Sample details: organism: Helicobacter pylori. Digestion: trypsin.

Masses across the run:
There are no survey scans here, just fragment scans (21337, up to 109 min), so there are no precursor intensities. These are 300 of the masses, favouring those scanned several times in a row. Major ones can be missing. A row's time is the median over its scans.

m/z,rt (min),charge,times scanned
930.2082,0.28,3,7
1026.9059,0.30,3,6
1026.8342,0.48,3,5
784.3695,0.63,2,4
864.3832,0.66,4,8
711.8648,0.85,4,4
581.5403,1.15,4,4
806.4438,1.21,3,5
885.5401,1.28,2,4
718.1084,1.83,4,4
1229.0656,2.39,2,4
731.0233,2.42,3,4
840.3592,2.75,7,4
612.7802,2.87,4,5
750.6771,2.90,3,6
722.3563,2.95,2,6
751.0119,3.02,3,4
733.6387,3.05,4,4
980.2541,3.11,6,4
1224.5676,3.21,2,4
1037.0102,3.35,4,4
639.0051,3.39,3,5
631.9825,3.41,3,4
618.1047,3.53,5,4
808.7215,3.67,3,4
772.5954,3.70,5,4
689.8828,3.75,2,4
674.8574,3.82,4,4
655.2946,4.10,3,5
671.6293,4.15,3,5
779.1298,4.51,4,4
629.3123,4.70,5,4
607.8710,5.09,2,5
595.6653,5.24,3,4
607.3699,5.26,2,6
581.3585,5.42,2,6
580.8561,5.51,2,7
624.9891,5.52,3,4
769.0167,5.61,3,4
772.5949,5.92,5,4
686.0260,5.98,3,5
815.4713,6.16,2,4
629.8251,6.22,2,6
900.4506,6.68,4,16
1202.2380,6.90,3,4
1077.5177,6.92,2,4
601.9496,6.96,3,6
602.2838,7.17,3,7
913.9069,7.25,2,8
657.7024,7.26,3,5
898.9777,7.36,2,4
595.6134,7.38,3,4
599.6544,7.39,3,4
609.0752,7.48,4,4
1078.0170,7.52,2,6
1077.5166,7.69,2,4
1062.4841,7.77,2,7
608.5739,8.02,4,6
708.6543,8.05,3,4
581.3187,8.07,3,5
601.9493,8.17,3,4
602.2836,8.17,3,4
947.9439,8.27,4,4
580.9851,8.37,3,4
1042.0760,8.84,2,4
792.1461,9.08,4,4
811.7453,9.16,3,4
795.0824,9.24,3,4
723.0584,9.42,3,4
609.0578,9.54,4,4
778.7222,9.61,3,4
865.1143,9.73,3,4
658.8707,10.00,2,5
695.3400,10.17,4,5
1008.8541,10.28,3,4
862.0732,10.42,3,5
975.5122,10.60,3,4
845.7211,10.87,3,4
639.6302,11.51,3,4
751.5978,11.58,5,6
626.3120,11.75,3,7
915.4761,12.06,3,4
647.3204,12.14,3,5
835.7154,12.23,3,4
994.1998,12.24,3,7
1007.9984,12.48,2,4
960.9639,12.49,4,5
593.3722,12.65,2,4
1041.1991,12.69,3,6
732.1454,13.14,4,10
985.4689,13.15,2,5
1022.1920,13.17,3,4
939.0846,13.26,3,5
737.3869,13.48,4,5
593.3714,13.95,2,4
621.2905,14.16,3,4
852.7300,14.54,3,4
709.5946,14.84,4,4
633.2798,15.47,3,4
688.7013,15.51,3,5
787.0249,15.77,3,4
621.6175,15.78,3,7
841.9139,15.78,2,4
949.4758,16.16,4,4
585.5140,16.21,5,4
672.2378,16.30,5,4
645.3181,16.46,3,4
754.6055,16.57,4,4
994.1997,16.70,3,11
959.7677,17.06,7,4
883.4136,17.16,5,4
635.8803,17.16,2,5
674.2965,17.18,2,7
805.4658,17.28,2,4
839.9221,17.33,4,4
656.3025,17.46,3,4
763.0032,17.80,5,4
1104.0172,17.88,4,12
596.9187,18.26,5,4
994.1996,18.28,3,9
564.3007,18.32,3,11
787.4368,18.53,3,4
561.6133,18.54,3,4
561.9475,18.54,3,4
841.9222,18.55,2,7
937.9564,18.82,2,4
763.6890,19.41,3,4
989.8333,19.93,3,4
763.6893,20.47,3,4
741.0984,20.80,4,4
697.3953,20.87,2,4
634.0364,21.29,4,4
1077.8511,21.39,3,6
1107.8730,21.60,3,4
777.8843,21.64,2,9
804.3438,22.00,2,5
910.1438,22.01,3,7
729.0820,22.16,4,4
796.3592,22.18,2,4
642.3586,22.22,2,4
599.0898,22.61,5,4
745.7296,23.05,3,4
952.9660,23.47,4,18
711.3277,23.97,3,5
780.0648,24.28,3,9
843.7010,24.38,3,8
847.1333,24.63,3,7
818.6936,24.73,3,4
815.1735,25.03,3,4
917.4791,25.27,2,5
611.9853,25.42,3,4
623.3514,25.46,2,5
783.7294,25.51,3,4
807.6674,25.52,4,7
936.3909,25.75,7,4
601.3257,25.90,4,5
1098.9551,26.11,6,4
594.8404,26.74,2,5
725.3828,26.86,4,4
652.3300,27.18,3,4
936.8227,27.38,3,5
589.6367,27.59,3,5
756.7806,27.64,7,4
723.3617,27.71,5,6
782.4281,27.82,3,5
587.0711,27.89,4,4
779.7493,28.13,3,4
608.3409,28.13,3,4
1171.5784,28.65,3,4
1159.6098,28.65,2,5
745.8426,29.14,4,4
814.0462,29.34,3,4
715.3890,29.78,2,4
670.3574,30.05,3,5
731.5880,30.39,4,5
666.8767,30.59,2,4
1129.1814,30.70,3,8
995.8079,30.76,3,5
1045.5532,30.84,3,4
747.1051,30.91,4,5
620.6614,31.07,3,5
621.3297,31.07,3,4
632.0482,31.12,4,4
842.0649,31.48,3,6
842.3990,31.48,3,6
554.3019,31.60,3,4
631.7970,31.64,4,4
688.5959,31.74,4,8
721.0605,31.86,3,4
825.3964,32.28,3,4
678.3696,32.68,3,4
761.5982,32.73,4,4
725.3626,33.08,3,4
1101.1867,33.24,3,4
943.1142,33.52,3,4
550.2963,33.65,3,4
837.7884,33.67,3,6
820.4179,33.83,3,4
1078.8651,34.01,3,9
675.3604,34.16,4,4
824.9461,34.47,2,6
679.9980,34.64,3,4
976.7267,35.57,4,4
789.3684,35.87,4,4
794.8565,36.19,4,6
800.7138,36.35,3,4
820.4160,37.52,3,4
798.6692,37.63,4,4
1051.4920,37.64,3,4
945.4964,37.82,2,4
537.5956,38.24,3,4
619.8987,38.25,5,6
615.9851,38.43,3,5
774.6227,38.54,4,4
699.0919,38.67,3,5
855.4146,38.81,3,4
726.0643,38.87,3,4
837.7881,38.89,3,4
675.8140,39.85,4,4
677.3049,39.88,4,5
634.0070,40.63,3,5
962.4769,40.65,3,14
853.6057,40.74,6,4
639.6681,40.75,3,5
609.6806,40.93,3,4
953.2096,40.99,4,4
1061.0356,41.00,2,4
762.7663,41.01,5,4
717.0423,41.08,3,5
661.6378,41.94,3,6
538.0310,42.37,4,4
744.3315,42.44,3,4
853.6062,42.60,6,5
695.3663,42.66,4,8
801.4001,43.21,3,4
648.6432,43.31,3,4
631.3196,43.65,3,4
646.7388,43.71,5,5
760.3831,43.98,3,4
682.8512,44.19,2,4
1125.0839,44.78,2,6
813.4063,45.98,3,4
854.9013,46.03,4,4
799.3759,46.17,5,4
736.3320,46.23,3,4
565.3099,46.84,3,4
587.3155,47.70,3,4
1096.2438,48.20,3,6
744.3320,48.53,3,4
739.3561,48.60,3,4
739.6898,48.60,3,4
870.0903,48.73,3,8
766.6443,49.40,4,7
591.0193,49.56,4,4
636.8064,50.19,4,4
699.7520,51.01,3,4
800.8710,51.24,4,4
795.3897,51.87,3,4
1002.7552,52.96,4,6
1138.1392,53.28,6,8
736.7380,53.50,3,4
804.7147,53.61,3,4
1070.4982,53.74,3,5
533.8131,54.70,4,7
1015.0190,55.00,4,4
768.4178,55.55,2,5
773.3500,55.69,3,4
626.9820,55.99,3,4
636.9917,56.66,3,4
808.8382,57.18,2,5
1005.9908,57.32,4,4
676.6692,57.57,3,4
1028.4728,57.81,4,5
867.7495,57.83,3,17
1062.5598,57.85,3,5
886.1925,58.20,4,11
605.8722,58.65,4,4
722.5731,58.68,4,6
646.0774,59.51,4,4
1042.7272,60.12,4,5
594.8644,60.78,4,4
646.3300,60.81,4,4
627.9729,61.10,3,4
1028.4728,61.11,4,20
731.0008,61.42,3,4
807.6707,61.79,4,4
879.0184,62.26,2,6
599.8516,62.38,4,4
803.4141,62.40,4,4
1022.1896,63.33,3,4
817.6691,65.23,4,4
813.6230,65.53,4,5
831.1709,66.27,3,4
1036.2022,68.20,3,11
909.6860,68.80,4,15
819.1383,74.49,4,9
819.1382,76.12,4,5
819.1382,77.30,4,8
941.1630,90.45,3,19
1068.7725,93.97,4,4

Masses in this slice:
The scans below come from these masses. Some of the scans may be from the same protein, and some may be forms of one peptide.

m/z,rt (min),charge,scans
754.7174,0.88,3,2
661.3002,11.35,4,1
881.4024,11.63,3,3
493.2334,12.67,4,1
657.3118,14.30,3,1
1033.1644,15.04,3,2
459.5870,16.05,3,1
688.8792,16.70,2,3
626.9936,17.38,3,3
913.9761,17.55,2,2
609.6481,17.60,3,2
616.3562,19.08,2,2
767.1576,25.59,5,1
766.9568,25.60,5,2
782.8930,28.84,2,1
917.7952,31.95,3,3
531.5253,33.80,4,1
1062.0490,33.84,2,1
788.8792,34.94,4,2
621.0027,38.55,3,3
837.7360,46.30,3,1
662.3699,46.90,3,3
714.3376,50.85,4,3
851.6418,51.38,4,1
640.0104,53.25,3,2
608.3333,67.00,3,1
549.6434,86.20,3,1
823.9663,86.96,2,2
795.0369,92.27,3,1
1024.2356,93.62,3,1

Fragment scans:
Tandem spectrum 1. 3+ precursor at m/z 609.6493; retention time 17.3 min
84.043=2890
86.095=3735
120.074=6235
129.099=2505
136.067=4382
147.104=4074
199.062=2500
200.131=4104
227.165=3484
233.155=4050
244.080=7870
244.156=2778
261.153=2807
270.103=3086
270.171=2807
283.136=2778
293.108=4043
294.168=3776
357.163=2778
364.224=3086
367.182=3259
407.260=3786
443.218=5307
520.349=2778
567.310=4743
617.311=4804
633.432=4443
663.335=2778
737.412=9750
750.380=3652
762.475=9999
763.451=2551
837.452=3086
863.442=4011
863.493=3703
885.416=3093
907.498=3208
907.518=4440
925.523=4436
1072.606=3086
What each peak is:
mz,ion
407.260,y3
520.349,y4
633.432,y5
762.475,y6
1072.606,y8
885.416,b8-NH3
84.043,immonium E-H2O
86.095,immonium L/I
Candidates, best first: {"NLNTPTNFYELILFK": 0.99}

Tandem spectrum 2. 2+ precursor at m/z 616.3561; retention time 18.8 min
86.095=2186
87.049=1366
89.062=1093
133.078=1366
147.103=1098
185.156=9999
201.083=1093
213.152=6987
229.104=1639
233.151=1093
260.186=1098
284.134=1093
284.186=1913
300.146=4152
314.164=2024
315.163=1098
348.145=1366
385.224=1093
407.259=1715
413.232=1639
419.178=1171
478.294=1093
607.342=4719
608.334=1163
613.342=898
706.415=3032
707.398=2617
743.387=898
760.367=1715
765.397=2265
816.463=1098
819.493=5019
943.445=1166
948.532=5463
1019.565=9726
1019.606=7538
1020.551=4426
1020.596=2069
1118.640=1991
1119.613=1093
What each peak is:
mz,ion
407.259,y3
478.294,y4
607.342,y5
706.415,y6
819.493,y7
948.532,y8
1019.565,y9
1118.640,y10
413.232,b4
86.095,immonium L/I
Candidates, best first: {"IVAEIVEAFLK": 0.99}

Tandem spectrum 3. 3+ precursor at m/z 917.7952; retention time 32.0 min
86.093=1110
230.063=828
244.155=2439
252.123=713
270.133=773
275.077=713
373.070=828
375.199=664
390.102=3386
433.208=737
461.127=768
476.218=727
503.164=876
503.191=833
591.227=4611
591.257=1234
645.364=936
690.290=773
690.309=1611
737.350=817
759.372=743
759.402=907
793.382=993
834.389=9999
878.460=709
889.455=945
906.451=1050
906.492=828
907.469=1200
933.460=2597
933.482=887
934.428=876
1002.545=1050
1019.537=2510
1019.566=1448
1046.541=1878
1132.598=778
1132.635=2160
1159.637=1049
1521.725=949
What each peak is:
mz,ion
737.350,y6
834.389,y7
933.460,y8
1046.541,y9
1159.637,y10
645.364,b6
759.402,b7
1019.566,b9
1132.635,b10
1521.725,b13
889.455,b8-NH3
1002.545,b9-NH3
375.199,internal NFL
433.208,internal PATY
503.191,internal LC(+57.02)ND
Candidates, best first: {"LPATYVNFLLC(+57.02)NDALIVPTYNDPK": 0.85}

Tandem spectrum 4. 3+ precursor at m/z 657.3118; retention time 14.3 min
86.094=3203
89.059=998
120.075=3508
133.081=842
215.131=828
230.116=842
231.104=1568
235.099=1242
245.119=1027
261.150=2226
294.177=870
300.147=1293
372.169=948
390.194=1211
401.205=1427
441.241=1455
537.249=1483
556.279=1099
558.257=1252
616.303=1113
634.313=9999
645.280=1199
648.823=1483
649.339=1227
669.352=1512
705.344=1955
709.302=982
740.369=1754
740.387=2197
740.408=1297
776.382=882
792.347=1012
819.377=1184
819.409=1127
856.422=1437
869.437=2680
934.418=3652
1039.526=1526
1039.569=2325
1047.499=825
What each peak is:
mz,ion
261.150,y3
390.194,y4
634.313,y6
705.344,y7
934.418,y9
1047.499,y10
776.382,b7
616.303,y6-H2O
86.094,immonium L/I
Candidates, best first: {"LTIDFEGFIDNAPFEGGK": 0.90}

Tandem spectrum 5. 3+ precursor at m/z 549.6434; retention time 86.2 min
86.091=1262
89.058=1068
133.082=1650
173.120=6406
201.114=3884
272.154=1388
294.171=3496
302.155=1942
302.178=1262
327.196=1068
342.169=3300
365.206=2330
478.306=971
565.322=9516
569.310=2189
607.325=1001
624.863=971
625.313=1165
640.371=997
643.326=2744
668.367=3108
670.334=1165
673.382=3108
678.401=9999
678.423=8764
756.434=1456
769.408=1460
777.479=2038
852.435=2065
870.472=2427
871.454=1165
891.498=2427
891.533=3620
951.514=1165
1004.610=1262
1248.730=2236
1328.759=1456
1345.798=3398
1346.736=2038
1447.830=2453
What each peak is:
mz,ion
478.306,y4
678.423,y6
777.479,y7
891.533,y8
1004.610,y9
1248.730,y11
624.863,y11^2+
1345.798,y12
756.434,b7
870.472,b8
1328.759,y12-NH3
951.514,b9-H2O
569.310,internal PPFLN
Candidates, best first: {"SLTPPFLNVLSLAFK": 0.99}

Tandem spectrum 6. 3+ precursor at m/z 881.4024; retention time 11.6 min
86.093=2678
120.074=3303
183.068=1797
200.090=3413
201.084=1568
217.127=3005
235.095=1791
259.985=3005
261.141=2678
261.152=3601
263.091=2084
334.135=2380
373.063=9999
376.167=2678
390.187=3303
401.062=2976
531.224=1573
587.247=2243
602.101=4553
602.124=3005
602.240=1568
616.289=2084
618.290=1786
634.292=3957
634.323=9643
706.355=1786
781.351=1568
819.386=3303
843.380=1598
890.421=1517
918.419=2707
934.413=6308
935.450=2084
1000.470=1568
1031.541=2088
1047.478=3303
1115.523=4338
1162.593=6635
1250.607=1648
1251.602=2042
Relative to scan 4, this peptide measures about 672.27 Da heavier. Shared peaks include scan 4's y3, y4 and y9.
What each peak is:
mz,ion
261.152,y3
390.187,y4
819.386,y8
934.413,y9
201.084,b2
1000.470,b9
334.135,internal FEG
Candidates, best first: {"AQ(+0.98)NDDKLTIDFEGFIDNAPFEGGK": 0.80, "AQN(+0.98)DDKLTIDFEGFIDNAPFEGGK": 0.05}
The fragments leave the site open.

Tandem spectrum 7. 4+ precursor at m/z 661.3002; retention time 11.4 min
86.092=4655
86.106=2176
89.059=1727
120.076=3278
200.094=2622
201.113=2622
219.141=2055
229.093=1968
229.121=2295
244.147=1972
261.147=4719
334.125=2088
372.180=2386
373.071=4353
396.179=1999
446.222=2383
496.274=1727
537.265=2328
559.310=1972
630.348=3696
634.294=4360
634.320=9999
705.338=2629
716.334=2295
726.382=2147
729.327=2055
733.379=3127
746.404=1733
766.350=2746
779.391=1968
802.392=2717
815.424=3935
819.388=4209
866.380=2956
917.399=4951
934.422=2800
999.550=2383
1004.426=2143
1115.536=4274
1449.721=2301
What each peak is:
mz,ion
537.265,y5
634.320,y6
819.388,y8
934.422,y9
1115.536,b10
917.399,y9-NH3
Candidates, best first: {"AQN(+0.98)DDKLTIDFEGFIDNAPFEGGK": 0.35, "AQ(+0.98)NDDKLTIDFEGFIDNAPFEGGK": 0.20}
The fragments leave the site open.

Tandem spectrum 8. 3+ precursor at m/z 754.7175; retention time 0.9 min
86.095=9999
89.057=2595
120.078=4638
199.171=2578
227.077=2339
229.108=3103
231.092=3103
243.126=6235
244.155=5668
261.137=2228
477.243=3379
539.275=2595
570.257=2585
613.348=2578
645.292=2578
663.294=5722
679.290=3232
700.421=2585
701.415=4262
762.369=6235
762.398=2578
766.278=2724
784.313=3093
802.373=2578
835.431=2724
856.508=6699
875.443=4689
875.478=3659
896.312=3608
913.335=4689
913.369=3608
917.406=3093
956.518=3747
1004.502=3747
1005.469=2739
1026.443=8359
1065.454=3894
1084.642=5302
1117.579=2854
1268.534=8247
What each peak is:
mz,ion
700.421,y6
856.508,y8
1084.642,y10
1065.454,b10
802.373,b8-H2O
917.406,b9-NH3
86.095,immonium L/I
120.078,immonium F
Candidates, best first: {"LSFTDAQGNMIDLGVIETIPK": 0.60}

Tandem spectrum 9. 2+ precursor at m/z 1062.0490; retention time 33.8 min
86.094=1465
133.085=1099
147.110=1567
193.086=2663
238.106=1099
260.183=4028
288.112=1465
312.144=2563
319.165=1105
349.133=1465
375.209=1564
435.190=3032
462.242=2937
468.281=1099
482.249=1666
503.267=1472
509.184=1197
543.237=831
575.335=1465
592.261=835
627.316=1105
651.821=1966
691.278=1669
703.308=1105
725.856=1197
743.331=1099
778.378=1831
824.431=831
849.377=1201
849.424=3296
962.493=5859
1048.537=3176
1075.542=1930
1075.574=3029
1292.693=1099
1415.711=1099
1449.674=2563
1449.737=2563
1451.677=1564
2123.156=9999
What each peak is:
mz,ion
147.110,y1
575.335,y5
1048.537,y10
778.378,b6
849.424,b7
962.493,b8
1075.574,b9
1449.737,b13
86.094,immonium L/I
Candidates, best first: {"RYDELTALLSSAEVISDIK": 0.90}

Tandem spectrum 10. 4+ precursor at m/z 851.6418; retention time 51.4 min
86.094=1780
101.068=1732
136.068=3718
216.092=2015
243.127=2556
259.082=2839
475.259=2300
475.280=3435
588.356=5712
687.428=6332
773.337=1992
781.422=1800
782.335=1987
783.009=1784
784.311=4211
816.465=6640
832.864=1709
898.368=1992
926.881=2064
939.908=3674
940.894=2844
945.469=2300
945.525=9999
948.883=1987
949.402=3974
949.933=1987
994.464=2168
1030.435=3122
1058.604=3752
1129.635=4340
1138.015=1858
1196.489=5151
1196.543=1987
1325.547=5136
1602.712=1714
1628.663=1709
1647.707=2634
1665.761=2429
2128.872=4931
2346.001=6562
What each peak is:
mz,ion
475.280,y4
687.428,y6
816.465,y7
945.525,y8
1058.604,y9
1129.635,y10
784.311,b6
994.464,b8
1196.543,b10
1325.547,b11
782.335,b13^2+
832.864,b14^2+
898.368,b15^2+
1030.435,b17^2+
2346.001,b20
773.337,b13-H2O^2+
1647.707,b14-NH3
939.908,b16-H2O^2+
2128.872,b18-H2O
86.094,immonium L/I
Candidates, best first: {"DYDRYAPLSDEHTTMTYSQALEEVLNTLK": 0.90}

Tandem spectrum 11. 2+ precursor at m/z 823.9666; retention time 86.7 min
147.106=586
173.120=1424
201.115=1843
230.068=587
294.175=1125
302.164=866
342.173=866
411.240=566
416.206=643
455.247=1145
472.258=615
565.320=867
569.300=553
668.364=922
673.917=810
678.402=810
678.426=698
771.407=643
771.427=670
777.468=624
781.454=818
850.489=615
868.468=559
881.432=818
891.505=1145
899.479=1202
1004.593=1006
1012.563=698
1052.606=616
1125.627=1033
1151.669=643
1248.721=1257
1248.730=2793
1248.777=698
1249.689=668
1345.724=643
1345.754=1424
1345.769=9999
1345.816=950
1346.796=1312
Same neutral mass as scan 5, in a different charge state. Shared peaks include scan 5's y6, y11 and y12.
What each peak is:
mz,ion
678.426,y6
1151.669,y10
1248.730,y11
1345.769,y12
472.258,internal PFLN
Candidates, best first: {"SLTPPFLNVLSLAFK": 0.90}

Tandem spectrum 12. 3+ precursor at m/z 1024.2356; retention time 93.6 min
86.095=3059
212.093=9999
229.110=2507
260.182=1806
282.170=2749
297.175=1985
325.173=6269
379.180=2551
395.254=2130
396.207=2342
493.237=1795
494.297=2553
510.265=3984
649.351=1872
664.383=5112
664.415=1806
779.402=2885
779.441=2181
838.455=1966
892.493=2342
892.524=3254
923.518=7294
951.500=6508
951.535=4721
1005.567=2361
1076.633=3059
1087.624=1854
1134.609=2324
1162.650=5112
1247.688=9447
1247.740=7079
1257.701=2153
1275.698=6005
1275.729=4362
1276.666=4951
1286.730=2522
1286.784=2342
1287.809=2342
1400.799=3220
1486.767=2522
What each peak is:
mz,ion
494.297,y4
664.415,y6
779.441,y7
892.524,y8
1076.633,y10
1286.784,y12
1400.799,y13
838.455,b7
951.535,b8
1162.650,b10
1275.698,b11
1257.701,b11-H2O
86.095,immonium L/I
Candidates, best first: {"DLIERPNIPNIPNIANPIAIIDGISFIK": 0.90}

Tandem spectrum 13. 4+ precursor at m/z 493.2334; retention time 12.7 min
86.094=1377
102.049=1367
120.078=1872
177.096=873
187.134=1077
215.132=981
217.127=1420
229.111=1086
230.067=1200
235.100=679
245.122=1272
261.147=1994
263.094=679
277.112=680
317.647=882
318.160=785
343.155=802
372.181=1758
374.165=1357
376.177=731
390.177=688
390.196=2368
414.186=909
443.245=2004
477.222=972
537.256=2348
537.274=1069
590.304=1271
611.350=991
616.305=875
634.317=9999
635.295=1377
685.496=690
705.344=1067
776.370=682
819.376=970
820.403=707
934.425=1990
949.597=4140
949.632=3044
The same neutral mass as scan 4, in a different charge state, but 2 min earlier. Shared peaks include scan 4's b7, y4, y6, y7 and y9.
What each peak is:
mz,ion
390.196,y4
537.274,y5
634.317,y6
705.344,y7
934.425,y9
443.245,b4
590.304,b5
776.370,b7
372.181,y4-H2O
616.305,y6-H2O
86.094,immonium L/I
120.078,immonium F
Candidates, best first: {"LTIDFEGFIDNAPFEGGK": 0.90}

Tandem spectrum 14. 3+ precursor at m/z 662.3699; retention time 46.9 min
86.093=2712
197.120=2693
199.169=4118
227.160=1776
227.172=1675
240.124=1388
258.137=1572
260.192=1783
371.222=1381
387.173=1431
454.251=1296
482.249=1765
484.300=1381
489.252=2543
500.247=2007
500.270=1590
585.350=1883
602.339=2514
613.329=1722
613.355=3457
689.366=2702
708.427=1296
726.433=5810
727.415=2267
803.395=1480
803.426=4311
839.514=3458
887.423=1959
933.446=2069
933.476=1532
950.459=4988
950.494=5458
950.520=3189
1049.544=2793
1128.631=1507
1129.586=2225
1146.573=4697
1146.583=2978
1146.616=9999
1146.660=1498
What each peak is:
mz,ion
260.192,y2
803.426,y7
1146.616,y10
371.222,b3
726.433,b6
839.514,b7
484.300,b8^2+
1128.631,y10-H2O
1129.586,y10-NH3
708.427,b6-H2O
86.093,immonium L/I
Candidates, best first: {"ELKILEIQKSELETAIK": 0.85}

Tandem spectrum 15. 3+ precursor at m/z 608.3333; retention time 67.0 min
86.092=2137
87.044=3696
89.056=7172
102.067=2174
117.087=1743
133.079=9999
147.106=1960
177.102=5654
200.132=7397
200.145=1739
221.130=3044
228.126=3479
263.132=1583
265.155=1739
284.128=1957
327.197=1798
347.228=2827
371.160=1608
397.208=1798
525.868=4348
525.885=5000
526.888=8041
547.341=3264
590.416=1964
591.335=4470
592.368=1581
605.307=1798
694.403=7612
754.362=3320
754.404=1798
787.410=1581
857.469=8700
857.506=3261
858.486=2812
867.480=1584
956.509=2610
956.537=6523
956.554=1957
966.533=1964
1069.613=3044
What each peak is:
mz,ion
347.228,y3
547.341,y5
694.403,y6
857.469,y7
956.537,y8
1069.613,y9
327.197,b3
867.480,b8
966.533,b9
Candidates, best first: {"NIVGSPWIVYFSLSLK": 0.90}

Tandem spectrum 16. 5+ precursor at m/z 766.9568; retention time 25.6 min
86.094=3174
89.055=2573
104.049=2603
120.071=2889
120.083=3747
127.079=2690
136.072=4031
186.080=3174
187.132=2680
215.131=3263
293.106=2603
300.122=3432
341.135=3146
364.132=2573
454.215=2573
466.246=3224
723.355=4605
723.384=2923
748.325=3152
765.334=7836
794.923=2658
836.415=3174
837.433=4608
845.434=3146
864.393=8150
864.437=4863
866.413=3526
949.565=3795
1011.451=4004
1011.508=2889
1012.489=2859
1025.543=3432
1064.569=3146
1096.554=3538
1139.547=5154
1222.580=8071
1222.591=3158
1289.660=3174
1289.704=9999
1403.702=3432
What each peak is:
mz,ion
723.384,y5
949.565,y7
1289.704,y10
794.923,y13^2+
845.434,y14^2+
864.437,b8
1011.508,b9
1139.547,b10
836.415,y14-H2O^2+
748.325,b7-NH3
1222.580,b11-H2O
86.094,immonium L/I
120.083,immonium F
Candidates, best first: {"IGVHDNEVFQTLYYEAMMTGQNPENLIEQYRK": 0.90}

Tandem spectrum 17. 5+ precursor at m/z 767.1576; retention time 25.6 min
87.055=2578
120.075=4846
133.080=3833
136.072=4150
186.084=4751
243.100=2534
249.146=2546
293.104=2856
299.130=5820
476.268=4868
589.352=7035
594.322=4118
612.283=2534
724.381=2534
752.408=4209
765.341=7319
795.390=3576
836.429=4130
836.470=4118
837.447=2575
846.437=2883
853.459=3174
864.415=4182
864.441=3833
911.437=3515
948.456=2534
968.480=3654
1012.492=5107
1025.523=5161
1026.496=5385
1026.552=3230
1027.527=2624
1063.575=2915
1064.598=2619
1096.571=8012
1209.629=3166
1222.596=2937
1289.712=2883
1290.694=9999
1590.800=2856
What each peak is:
mz,ion
594.322,y4
836.470,y6
1063.575,y8
795.390,y13^2+
911.437,y15^2+
1012.492,y17^2+
765.341,b7
864.415,b8
1222.596,b11-H2O
612.283,b11-NH3^2+
87.055,immonium N
136.072,immonium Y
Candidates, best first: {"IGVHDNEVFQTLYYEAMMTGQN(+0.98)PENLIEQYRK": 0.30, "IGVHDNEVFQTLYYEAMMTGQ(+0.98)NPENLIEQYRK": 0.15, "IGVHDNEVFQTLYYEAMMTGQNPEN(+0.98)LIEQYRK": 0.05}
The fragments leave the site open.

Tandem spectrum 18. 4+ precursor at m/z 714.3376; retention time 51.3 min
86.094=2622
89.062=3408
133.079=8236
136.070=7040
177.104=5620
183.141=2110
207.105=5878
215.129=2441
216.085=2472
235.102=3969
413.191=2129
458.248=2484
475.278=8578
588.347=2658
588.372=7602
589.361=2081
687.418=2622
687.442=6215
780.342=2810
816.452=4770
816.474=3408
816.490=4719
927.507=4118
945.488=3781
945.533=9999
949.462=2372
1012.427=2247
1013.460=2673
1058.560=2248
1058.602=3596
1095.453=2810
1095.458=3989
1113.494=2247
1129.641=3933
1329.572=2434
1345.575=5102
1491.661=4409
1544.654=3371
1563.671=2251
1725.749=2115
Compared with scan 10, this peptide measures about 549.22 Da lighter. The peaks in common include that scan's y6, y8, y9 and y10.
What each peak is:
mz,ion
588.372,y5
687.442,y6
816.490,y7
945.533,y8
1058.602,y9
1129.641,y10
1725.749,b15
927.507,y8-H2O
1329.572,b12-H2O
86.094,immonium L/I
Candidates, best first: {"YAPLSDEHTTMTYSQALEEVLNTLK": 0.90}

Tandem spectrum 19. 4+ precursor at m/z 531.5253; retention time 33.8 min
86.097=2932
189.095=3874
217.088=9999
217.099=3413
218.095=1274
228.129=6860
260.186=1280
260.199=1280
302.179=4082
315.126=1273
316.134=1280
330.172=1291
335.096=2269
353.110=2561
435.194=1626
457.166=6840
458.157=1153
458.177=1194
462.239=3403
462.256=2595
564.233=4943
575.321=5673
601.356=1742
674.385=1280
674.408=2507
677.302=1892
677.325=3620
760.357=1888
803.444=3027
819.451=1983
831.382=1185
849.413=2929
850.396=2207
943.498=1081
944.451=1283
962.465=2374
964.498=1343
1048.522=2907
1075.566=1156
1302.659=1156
What each peak is:
mz,ion
260.199,y2
462.256,y4
674.408,y6
803.444,y7
435.194,b3
564.233,b4
677.325,b5
849.413,b7
1075.566,b9
943.498,y9-H2O
760.357,b6-H2O
1302.659,b12-H2O
86.097,immonium L/I
Candidates, best first: {"RYDELTALLSSAEVISDIK": 0.99}

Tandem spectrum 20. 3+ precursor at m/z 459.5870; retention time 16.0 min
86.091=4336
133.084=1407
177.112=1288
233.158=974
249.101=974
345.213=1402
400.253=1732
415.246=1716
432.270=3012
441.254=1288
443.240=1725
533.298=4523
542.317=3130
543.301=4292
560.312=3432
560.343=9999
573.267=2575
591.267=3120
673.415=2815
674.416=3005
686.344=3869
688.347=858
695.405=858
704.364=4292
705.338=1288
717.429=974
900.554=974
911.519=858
What each peak is:
mz,ion
560.343,y5
900.554,y8
704.364,b6
573.267,b5-H2O
Candidates, best first: {"ESFLNIIQTIAK": 0.90}

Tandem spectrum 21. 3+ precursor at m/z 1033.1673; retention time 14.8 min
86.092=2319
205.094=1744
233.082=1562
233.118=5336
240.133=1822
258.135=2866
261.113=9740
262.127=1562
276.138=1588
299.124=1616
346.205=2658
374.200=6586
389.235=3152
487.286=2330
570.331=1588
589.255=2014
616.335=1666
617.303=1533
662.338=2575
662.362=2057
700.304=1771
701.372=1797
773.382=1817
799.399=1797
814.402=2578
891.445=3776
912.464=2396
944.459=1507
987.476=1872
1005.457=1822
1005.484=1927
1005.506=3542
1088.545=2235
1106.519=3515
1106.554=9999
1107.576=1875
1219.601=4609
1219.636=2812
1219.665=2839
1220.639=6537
What each peak is:
mz,ion
389.235,y3
662.362,y5
891.445,y7
1005.506,y8
1106.554,y9
1219.636,y10
773.382,y6-NH3
987.476,y8-H2O
1088.545,y9-H2O
701.372,b6-H2O
944.459,b9-H2O
616.335,internal PYILE
Candidates, best first: {"TMPYILEGGSIESDGAGSILTNTQC(+57.02)LLEK": 0.60}

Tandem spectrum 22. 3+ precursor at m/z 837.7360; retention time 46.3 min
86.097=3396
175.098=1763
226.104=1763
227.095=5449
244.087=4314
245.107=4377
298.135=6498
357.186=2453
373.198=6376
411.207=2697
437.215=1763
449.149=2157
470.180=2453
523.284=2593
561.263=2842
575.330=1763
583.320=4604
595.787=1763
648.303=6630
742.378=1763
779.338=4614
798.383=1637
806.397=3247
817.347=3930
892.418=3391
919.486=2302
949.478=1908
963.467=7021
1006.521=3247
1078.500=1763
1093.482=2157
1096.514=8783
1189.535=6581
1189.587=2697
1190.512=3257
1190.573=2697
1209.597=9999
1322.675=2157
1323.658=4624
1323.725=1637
What each peak is:
mz,ion
561.263,y5
648.303,y6
779.338,y7
892.418,y8
963.467,y9
1096.514,b9
1209.597,b10
1322.675,b11
1078.500,b9-H2O
86.097,immonium L/I
Candidates, best first: {"KVLC(+57.02)DFDAFLLPEALMSGMPEK": 0.90}

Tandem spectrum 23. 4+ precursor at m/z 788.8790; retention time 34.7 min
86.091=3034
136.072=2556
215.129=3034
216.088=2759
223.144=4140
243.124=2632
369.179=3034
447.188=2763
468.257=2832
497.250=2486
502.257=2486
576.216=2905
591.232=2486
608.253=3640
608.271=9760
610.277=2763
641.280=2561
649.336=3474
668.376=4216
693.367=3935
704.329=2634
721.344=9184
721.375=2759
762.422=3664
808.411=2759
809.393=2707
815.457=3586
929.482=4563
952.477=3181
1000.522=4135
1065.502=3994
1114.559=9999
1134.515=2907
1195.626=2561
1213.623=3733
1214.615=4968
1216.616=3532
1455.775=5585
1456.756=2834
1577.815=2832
What each peak is:
mz,ion
468.257,y3
668.376,y5
815.457,y6
929.482,y7
1000.522,y8
1114.559,y9
1213.623,y10
1455.775,y12
1216.616,y21^2+
608.271,b5
721.375,b6
1065.502,b9
1195.626,y10-H2O
704.329,b6-NH3
1134.515,b10-H2O
447.188,internal DSMI
Candidates, best first: {"HIDNQISQESVDSMIEIVNANFSLVH(+57.02)R": 0.35}

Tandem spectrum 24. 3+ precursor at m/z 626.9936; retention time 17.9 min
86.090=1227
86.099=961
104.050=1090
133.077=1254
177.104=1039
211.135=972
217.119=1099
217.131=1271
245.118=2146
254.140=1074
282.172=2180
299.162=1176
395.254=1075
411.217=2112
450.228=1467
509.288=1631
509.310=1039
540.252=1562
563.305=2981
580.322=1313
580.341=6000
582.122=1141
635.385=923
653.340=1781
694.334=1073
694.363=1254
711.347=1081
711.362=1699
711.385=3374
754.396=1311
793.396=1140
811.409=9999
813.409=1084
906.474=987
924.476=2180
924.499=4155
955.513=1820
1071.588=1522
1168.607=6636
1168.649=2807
What each peak is:
mz,ion
411.217,y3
653.340,y5
754.396,y6
811.409,y7
924.499,y8
1071.588,y9
1168.607,y10
509.310,b5
580.341,b6
711.385,b7
955.513,b9
793.396,y7-H2O
906.474,y8-H2O
563.305,b6-NH3
694.363,b7-NH3
86.099,immonium L/I
104.050,immonium M
Candidates, best first: {"PLALNAMPFLGTLETYK": 0.99}

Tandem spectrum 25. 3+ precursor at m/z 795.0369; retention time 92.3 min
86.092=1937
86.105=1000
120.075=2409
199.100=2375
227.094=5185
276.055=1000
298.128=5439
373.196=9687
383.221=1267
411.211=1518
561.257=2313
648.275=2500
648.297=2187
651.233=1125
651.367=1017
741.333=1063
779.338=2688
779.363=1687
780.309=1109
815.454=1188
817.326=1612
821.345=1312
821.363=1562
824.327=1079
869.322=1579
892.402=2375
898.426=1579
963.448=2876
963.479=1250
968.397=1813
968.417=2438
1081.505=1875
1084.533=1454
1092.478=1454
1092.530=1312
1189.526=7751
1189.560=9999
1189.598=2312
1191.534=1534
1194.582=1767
Compared with scan 22, the neutral mass is about 128.10 Da lighter. Recurring here: that scan's y6, y7 and y9. Moved by the same mass: scan 22's b9 to 968.417 (b8 here), b10 to 1081.505 (b9 here), b11 to 1194.582 (b10 here).
What each peak is:
mz,ion
648.297,y6
779.338,y7
963.479,y9
1189.560,y11
373.196,b3
821.345,b7
968.417,b8
1081.505,b9
1194.582,b10
Candidates, best first: {"VLC(+57.02)DFDAFLLPEALMSGMPEK": 0.90}

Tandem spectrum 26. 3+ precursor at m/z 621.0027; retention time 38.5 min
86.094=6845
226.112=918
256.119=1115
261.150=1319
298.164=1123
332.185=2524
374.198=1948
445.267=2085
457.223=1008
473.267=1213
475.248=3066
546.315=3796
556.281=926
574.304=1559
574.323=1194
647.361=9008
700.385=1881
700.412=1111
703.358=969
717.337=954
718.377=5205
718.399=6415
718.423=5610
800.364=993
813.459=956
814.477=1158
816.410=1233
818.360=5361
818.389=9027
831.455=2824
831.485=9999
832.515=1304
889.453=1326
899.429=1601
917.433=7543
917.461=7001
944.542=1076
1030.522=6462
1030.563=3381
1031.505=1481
What each peak is:
mz,ion
261.150,y2
332.185,y3
445.267,y4
546.315,y5
647.361,y6
718.399,y7
831.485,y8
475.248,b4
574.323,b5
703.358,b6
818.389,b7
917.461,b8
1030.563,b9
700.385,y7-H2O
813.459,y8-H2O
814.477,y8-NH3
800.364,b7-H2O
899.429,b8-H2O
889.453,a8
457.223,internal LVED
717.337,internal PYLVED
86.094,immonium L/I
Candidates, best first: {"TPYLVEDVIIATTLANK": 0.99}

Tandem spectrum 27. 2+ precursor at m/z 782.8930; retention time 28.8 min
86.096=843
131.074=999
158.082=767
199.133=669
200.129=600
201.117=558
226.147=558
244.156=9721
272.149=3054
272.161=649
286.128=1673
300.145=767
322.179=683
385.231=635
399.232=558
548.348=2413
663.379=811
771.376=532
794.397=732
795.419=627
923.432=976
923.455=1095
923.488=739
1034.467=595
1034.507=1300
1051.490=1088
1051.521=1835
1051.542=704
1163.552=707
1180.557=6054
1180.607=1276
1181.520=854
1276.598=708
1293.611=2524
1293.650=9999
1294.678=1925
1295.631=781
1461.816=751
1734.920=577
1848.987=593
What each peak is:
mz,ion
322.179,y2
548.348,y4
663.379,y5
923.455,y7
1051.521,y8
1180.557,y9
1293.650,y10
272.161,b2
771.376,b6
1034.507,y8-NH3
1163.552,y9-NH3
1276.598,y10-NH3
86.096,immonium L/I
Candidates, best first: {"(+57.02)-TIIEQEMDLLFR": 0.60}

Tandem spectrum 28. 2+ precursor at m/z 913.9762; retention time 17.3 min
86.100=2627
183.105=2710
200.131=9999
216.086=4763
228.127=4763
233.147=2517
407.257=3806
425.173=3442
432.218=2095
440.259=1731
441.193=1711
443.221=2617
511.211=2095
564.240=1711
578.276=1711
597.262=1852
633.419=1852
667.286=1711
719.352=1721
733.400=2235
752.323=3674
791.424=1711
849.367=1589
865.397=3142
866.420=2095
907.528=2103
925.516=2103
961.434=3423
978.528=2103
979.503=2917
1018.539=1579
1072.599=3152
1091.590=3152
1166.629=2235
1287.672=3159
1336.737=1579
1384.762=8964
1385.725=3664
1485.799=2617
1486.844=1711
Same neutral mass as scan 1, at another charge and at about the same time. The peaks in common include that scan's y3, y5 and y8.
What each peak is:
mz,ion
407.257,y3
633.419,y5
925.516,y7
1072.599,y8
1287.672,y10
1384.762,y11
1485.799,y12
443.221,b4
907.528,y7-H2O
791.424,y13-H2O^2+
752.323,internal PTNFYE
Candidates, best first: {"NLNTPTNFYELILFK": 0.90}

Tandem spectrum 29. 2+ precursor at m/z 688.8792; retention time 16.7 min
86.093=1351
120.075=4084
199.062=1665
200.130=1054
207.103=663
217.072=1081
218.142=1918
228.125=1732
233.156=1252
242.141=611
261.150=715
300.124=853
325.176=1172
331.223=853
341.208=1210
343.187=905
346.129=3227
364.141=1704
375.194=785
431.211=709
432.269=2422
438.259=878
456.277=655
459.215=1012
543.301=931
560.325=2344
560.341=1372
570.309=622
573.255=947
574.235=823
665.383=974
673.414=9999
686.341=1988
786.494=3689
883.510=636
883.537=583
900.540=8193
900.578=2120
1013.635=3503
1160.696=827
What each peak is:
mz,ion
560.341,y5
673.414,y6
786.494,y7
900.540,y8
1013.635,y9
1160.696,y10
364.141,b3
543.301,y5-NH3
883.537,y8-NH3
459.215,b4-H2O
573.255,b5-H2O
574.235,b5-NH3
686.341,b6-H2O
456.277,internal IIQT
86.093,immonium L/I
Candidates, best first: {"ESFLNIIQTIAK": 0.99}

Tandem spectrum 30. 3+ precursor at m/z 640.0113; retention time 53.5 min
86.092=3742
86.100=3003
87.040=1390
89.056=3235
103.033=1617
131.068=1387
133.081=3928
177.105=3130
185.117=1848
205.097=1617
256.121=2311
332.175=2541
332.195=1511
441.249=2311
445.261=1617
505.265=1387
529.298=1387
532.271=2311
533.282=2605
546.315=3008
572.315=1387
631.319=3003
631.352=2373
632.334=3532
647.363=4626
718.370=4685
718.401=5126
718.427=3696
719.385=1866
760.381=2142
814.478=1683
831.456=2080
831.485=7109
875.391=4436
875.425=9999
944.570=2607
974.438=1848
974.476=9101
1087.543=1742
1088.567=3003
Relative to scan 26, the neutral mass is about 57.03 Da heavier. Recurring here: scan 26's y5, y6, y7 and y8. Shifted by that mass: scan 26's b4 to 532.271, b6 to 760.381, b8 to 974.476.
What each peak is:
mz,ion
332.195,y3
546.315,y5
647.363,y6
718.401,y7
831.485,y8
944.570,y9
532.271,b4
760.381,b6
974.476,b8
1087.543,b9
529.298,y5-NH3
505.265,internal YLVE
Candidates, best first: {"(+57.02)-TPYLVEDVIIATTLANK": 0.60}

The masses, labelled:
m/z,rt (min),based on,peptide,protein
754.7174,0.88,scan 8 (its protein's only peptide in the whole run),LSFTDAQGNMIDLGVIETIPK (uncertain),"a variant or close relative of Outer membrane protein (A0A518YF66), if the peptide is right (rests on one peptide)"
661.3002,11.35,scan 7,AQN(+0.98)DDKLTIDFEGFIDNAPFEGGK (only a guess),"tig, if the peptide is right"
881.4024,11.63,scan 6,AQ(+0.98)NDDKLTIDFEGFIDNAPFEGGK (site uncertain),tig
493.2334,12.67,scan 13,LTIDFEGFIDNAPFEGGK,tig
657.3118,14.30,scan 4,LTIDFEGFIDNAPFEGGK,tig
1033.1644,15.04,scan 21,TMPYILEGGSIESDGAGSILTNTQC(+57.02)LLEK (uncertain),"Agmatine deiminase (A0A7K1NZR9), if the peptide is right"
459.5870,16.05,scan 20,ESFLNIIQTIAK,Agmatine deiminase (A0A7K1NZR9)
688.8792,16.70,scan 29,ESFLNIIQTIAK,Agmatine deiminase (A0A7K1NZR9)
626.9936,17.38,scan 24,PLALNAMPFLGTLETYK,mnmA
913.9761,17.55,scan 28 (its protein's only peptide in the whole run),NLNTPTNFYELILFK,MerR family transcriptional regulator (A0A0B2EBM6) (rests on one peptide)
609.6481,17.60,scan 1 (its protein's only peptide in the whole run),NLNTPTNFYELILFK,MerR family transcriptional regulator (A0A0B2EBM6) (rests on one peptide)
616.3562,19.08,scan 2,IVAEIVEAFLK,Mechanosensitive ion channel family protein (A0A1Q9JBC8)
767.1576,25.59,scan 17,IGVHDNEVFQTLYYEAMMTGQN(+0.98)PENLIEQYRK (only a guess),"tig, if the peptide is right"
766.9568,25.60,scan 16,IGVHDNEVFQTLYYEAMMTGQNPENLIEQYRK,tig
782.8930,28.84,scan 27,(+57.02)-TIIEQEMDLLFR (uncertain),"tig, if the peptide is right"
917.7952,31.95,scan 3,LPATYVNFLLC(+57.02)NDALIVPTYNDPK,Agmatine deiminase (A0A7K1NZR9)
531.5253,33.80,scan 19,RYDELTALLSSAEVISDIK,a variant or close relative of prfA
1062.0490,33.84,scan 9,RYDELTALLSSAEVISDIK,a variant or close relative of prfA
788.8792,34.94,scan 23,HIDNQISQESVDSMIEIVNANFSLVH(+57.02)R (only a guess),"M3 family oligoendopeptidase (A0A7K1NZH6), if the peptide is right"
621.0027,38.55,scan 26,TPYLVEDVIIATTLANK,ybeB
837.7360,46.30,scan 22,KVLC(+57.02)DFDAFLLPEALMSGMPEK,a variant or close relative of Uncharacterized protein (A0A7K1P129)
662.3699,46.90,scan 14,ELKILEIQKSELETAIK,prfA
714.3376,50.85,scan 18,YAPLSDEHTTMTYSQALEEVLNTLK,M3 family oligoendopeptidase (A0A7K1NZH6)
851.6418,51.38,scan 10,DYDRYAPLSDEHTTMTYSQALEEVLNTLK,M3 family oligoendopeptidase (A0A7K1NZH6)
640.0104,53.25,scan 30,(+57.02)-TPYLVEDVIIATTLANK (uncertain),"ybeB, if the peptide is right"
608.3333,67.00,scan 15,NIVGSPWIVYFSLSLK,lepB
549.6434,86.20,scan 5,SLTPPFLNVLSLAFK,Uncharacterized protein (A0A7K1P129)
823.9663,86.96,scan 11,SLTPPFLNVLSLAFK,Uncharacterized protein (A0A7K1P129)
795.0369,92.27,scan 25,VLC(+57.02)DFDAFLLPEALMSGMPEK,a variant or close relative of Uncharacterized protein (A0A7K1P129)
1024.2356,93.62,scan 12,DLIERPNIPNIPNIANPIAIIDGISFIK,Mechanosensitive ion channel family protein (A0A1Q9JBC8)

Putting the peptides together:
- Scans 2 and 12: 2 peptides of Mechanosensitive ion channel family protein (BIZ48_00830, A0A1Q9JBC8). These scans cover residues 109-136 and 481-491 of its 523 residues.
- Scans 3, 20 and 29: 2 peptides of Agmatine deiminase (F7218_03445, A0A7K1NZR9). These scans cover residues 34-45 and 268-291 of its 330 residues. Scan 21 may belong here too.
- Scans 4, 6, 13 and 16: 3 peptides of Trigger factor (tig, P56420). These scans cover residues 162-185 and 374-405 of its 451 residues. Scans 7, 17 and 27 may belong here too.
- Scans 5, 11, 22 and 25: 3 peptides of Uncharacterized protein (F7218_05970, A0A7K1P129) or of its close relatives.
- Scans 9, 14 and 19: 2 peptides of Peptide chain release factor 1 (prfA, Q9ZMZ0) or of its close relatives.
- Scans 10 and 18: 2 peptides of M3 family oligoendopeptidase (F7218_01730, A0A7K1NZH6). These scans cover residues 280-308 of its 578 residues. Scan 23 may belong here too.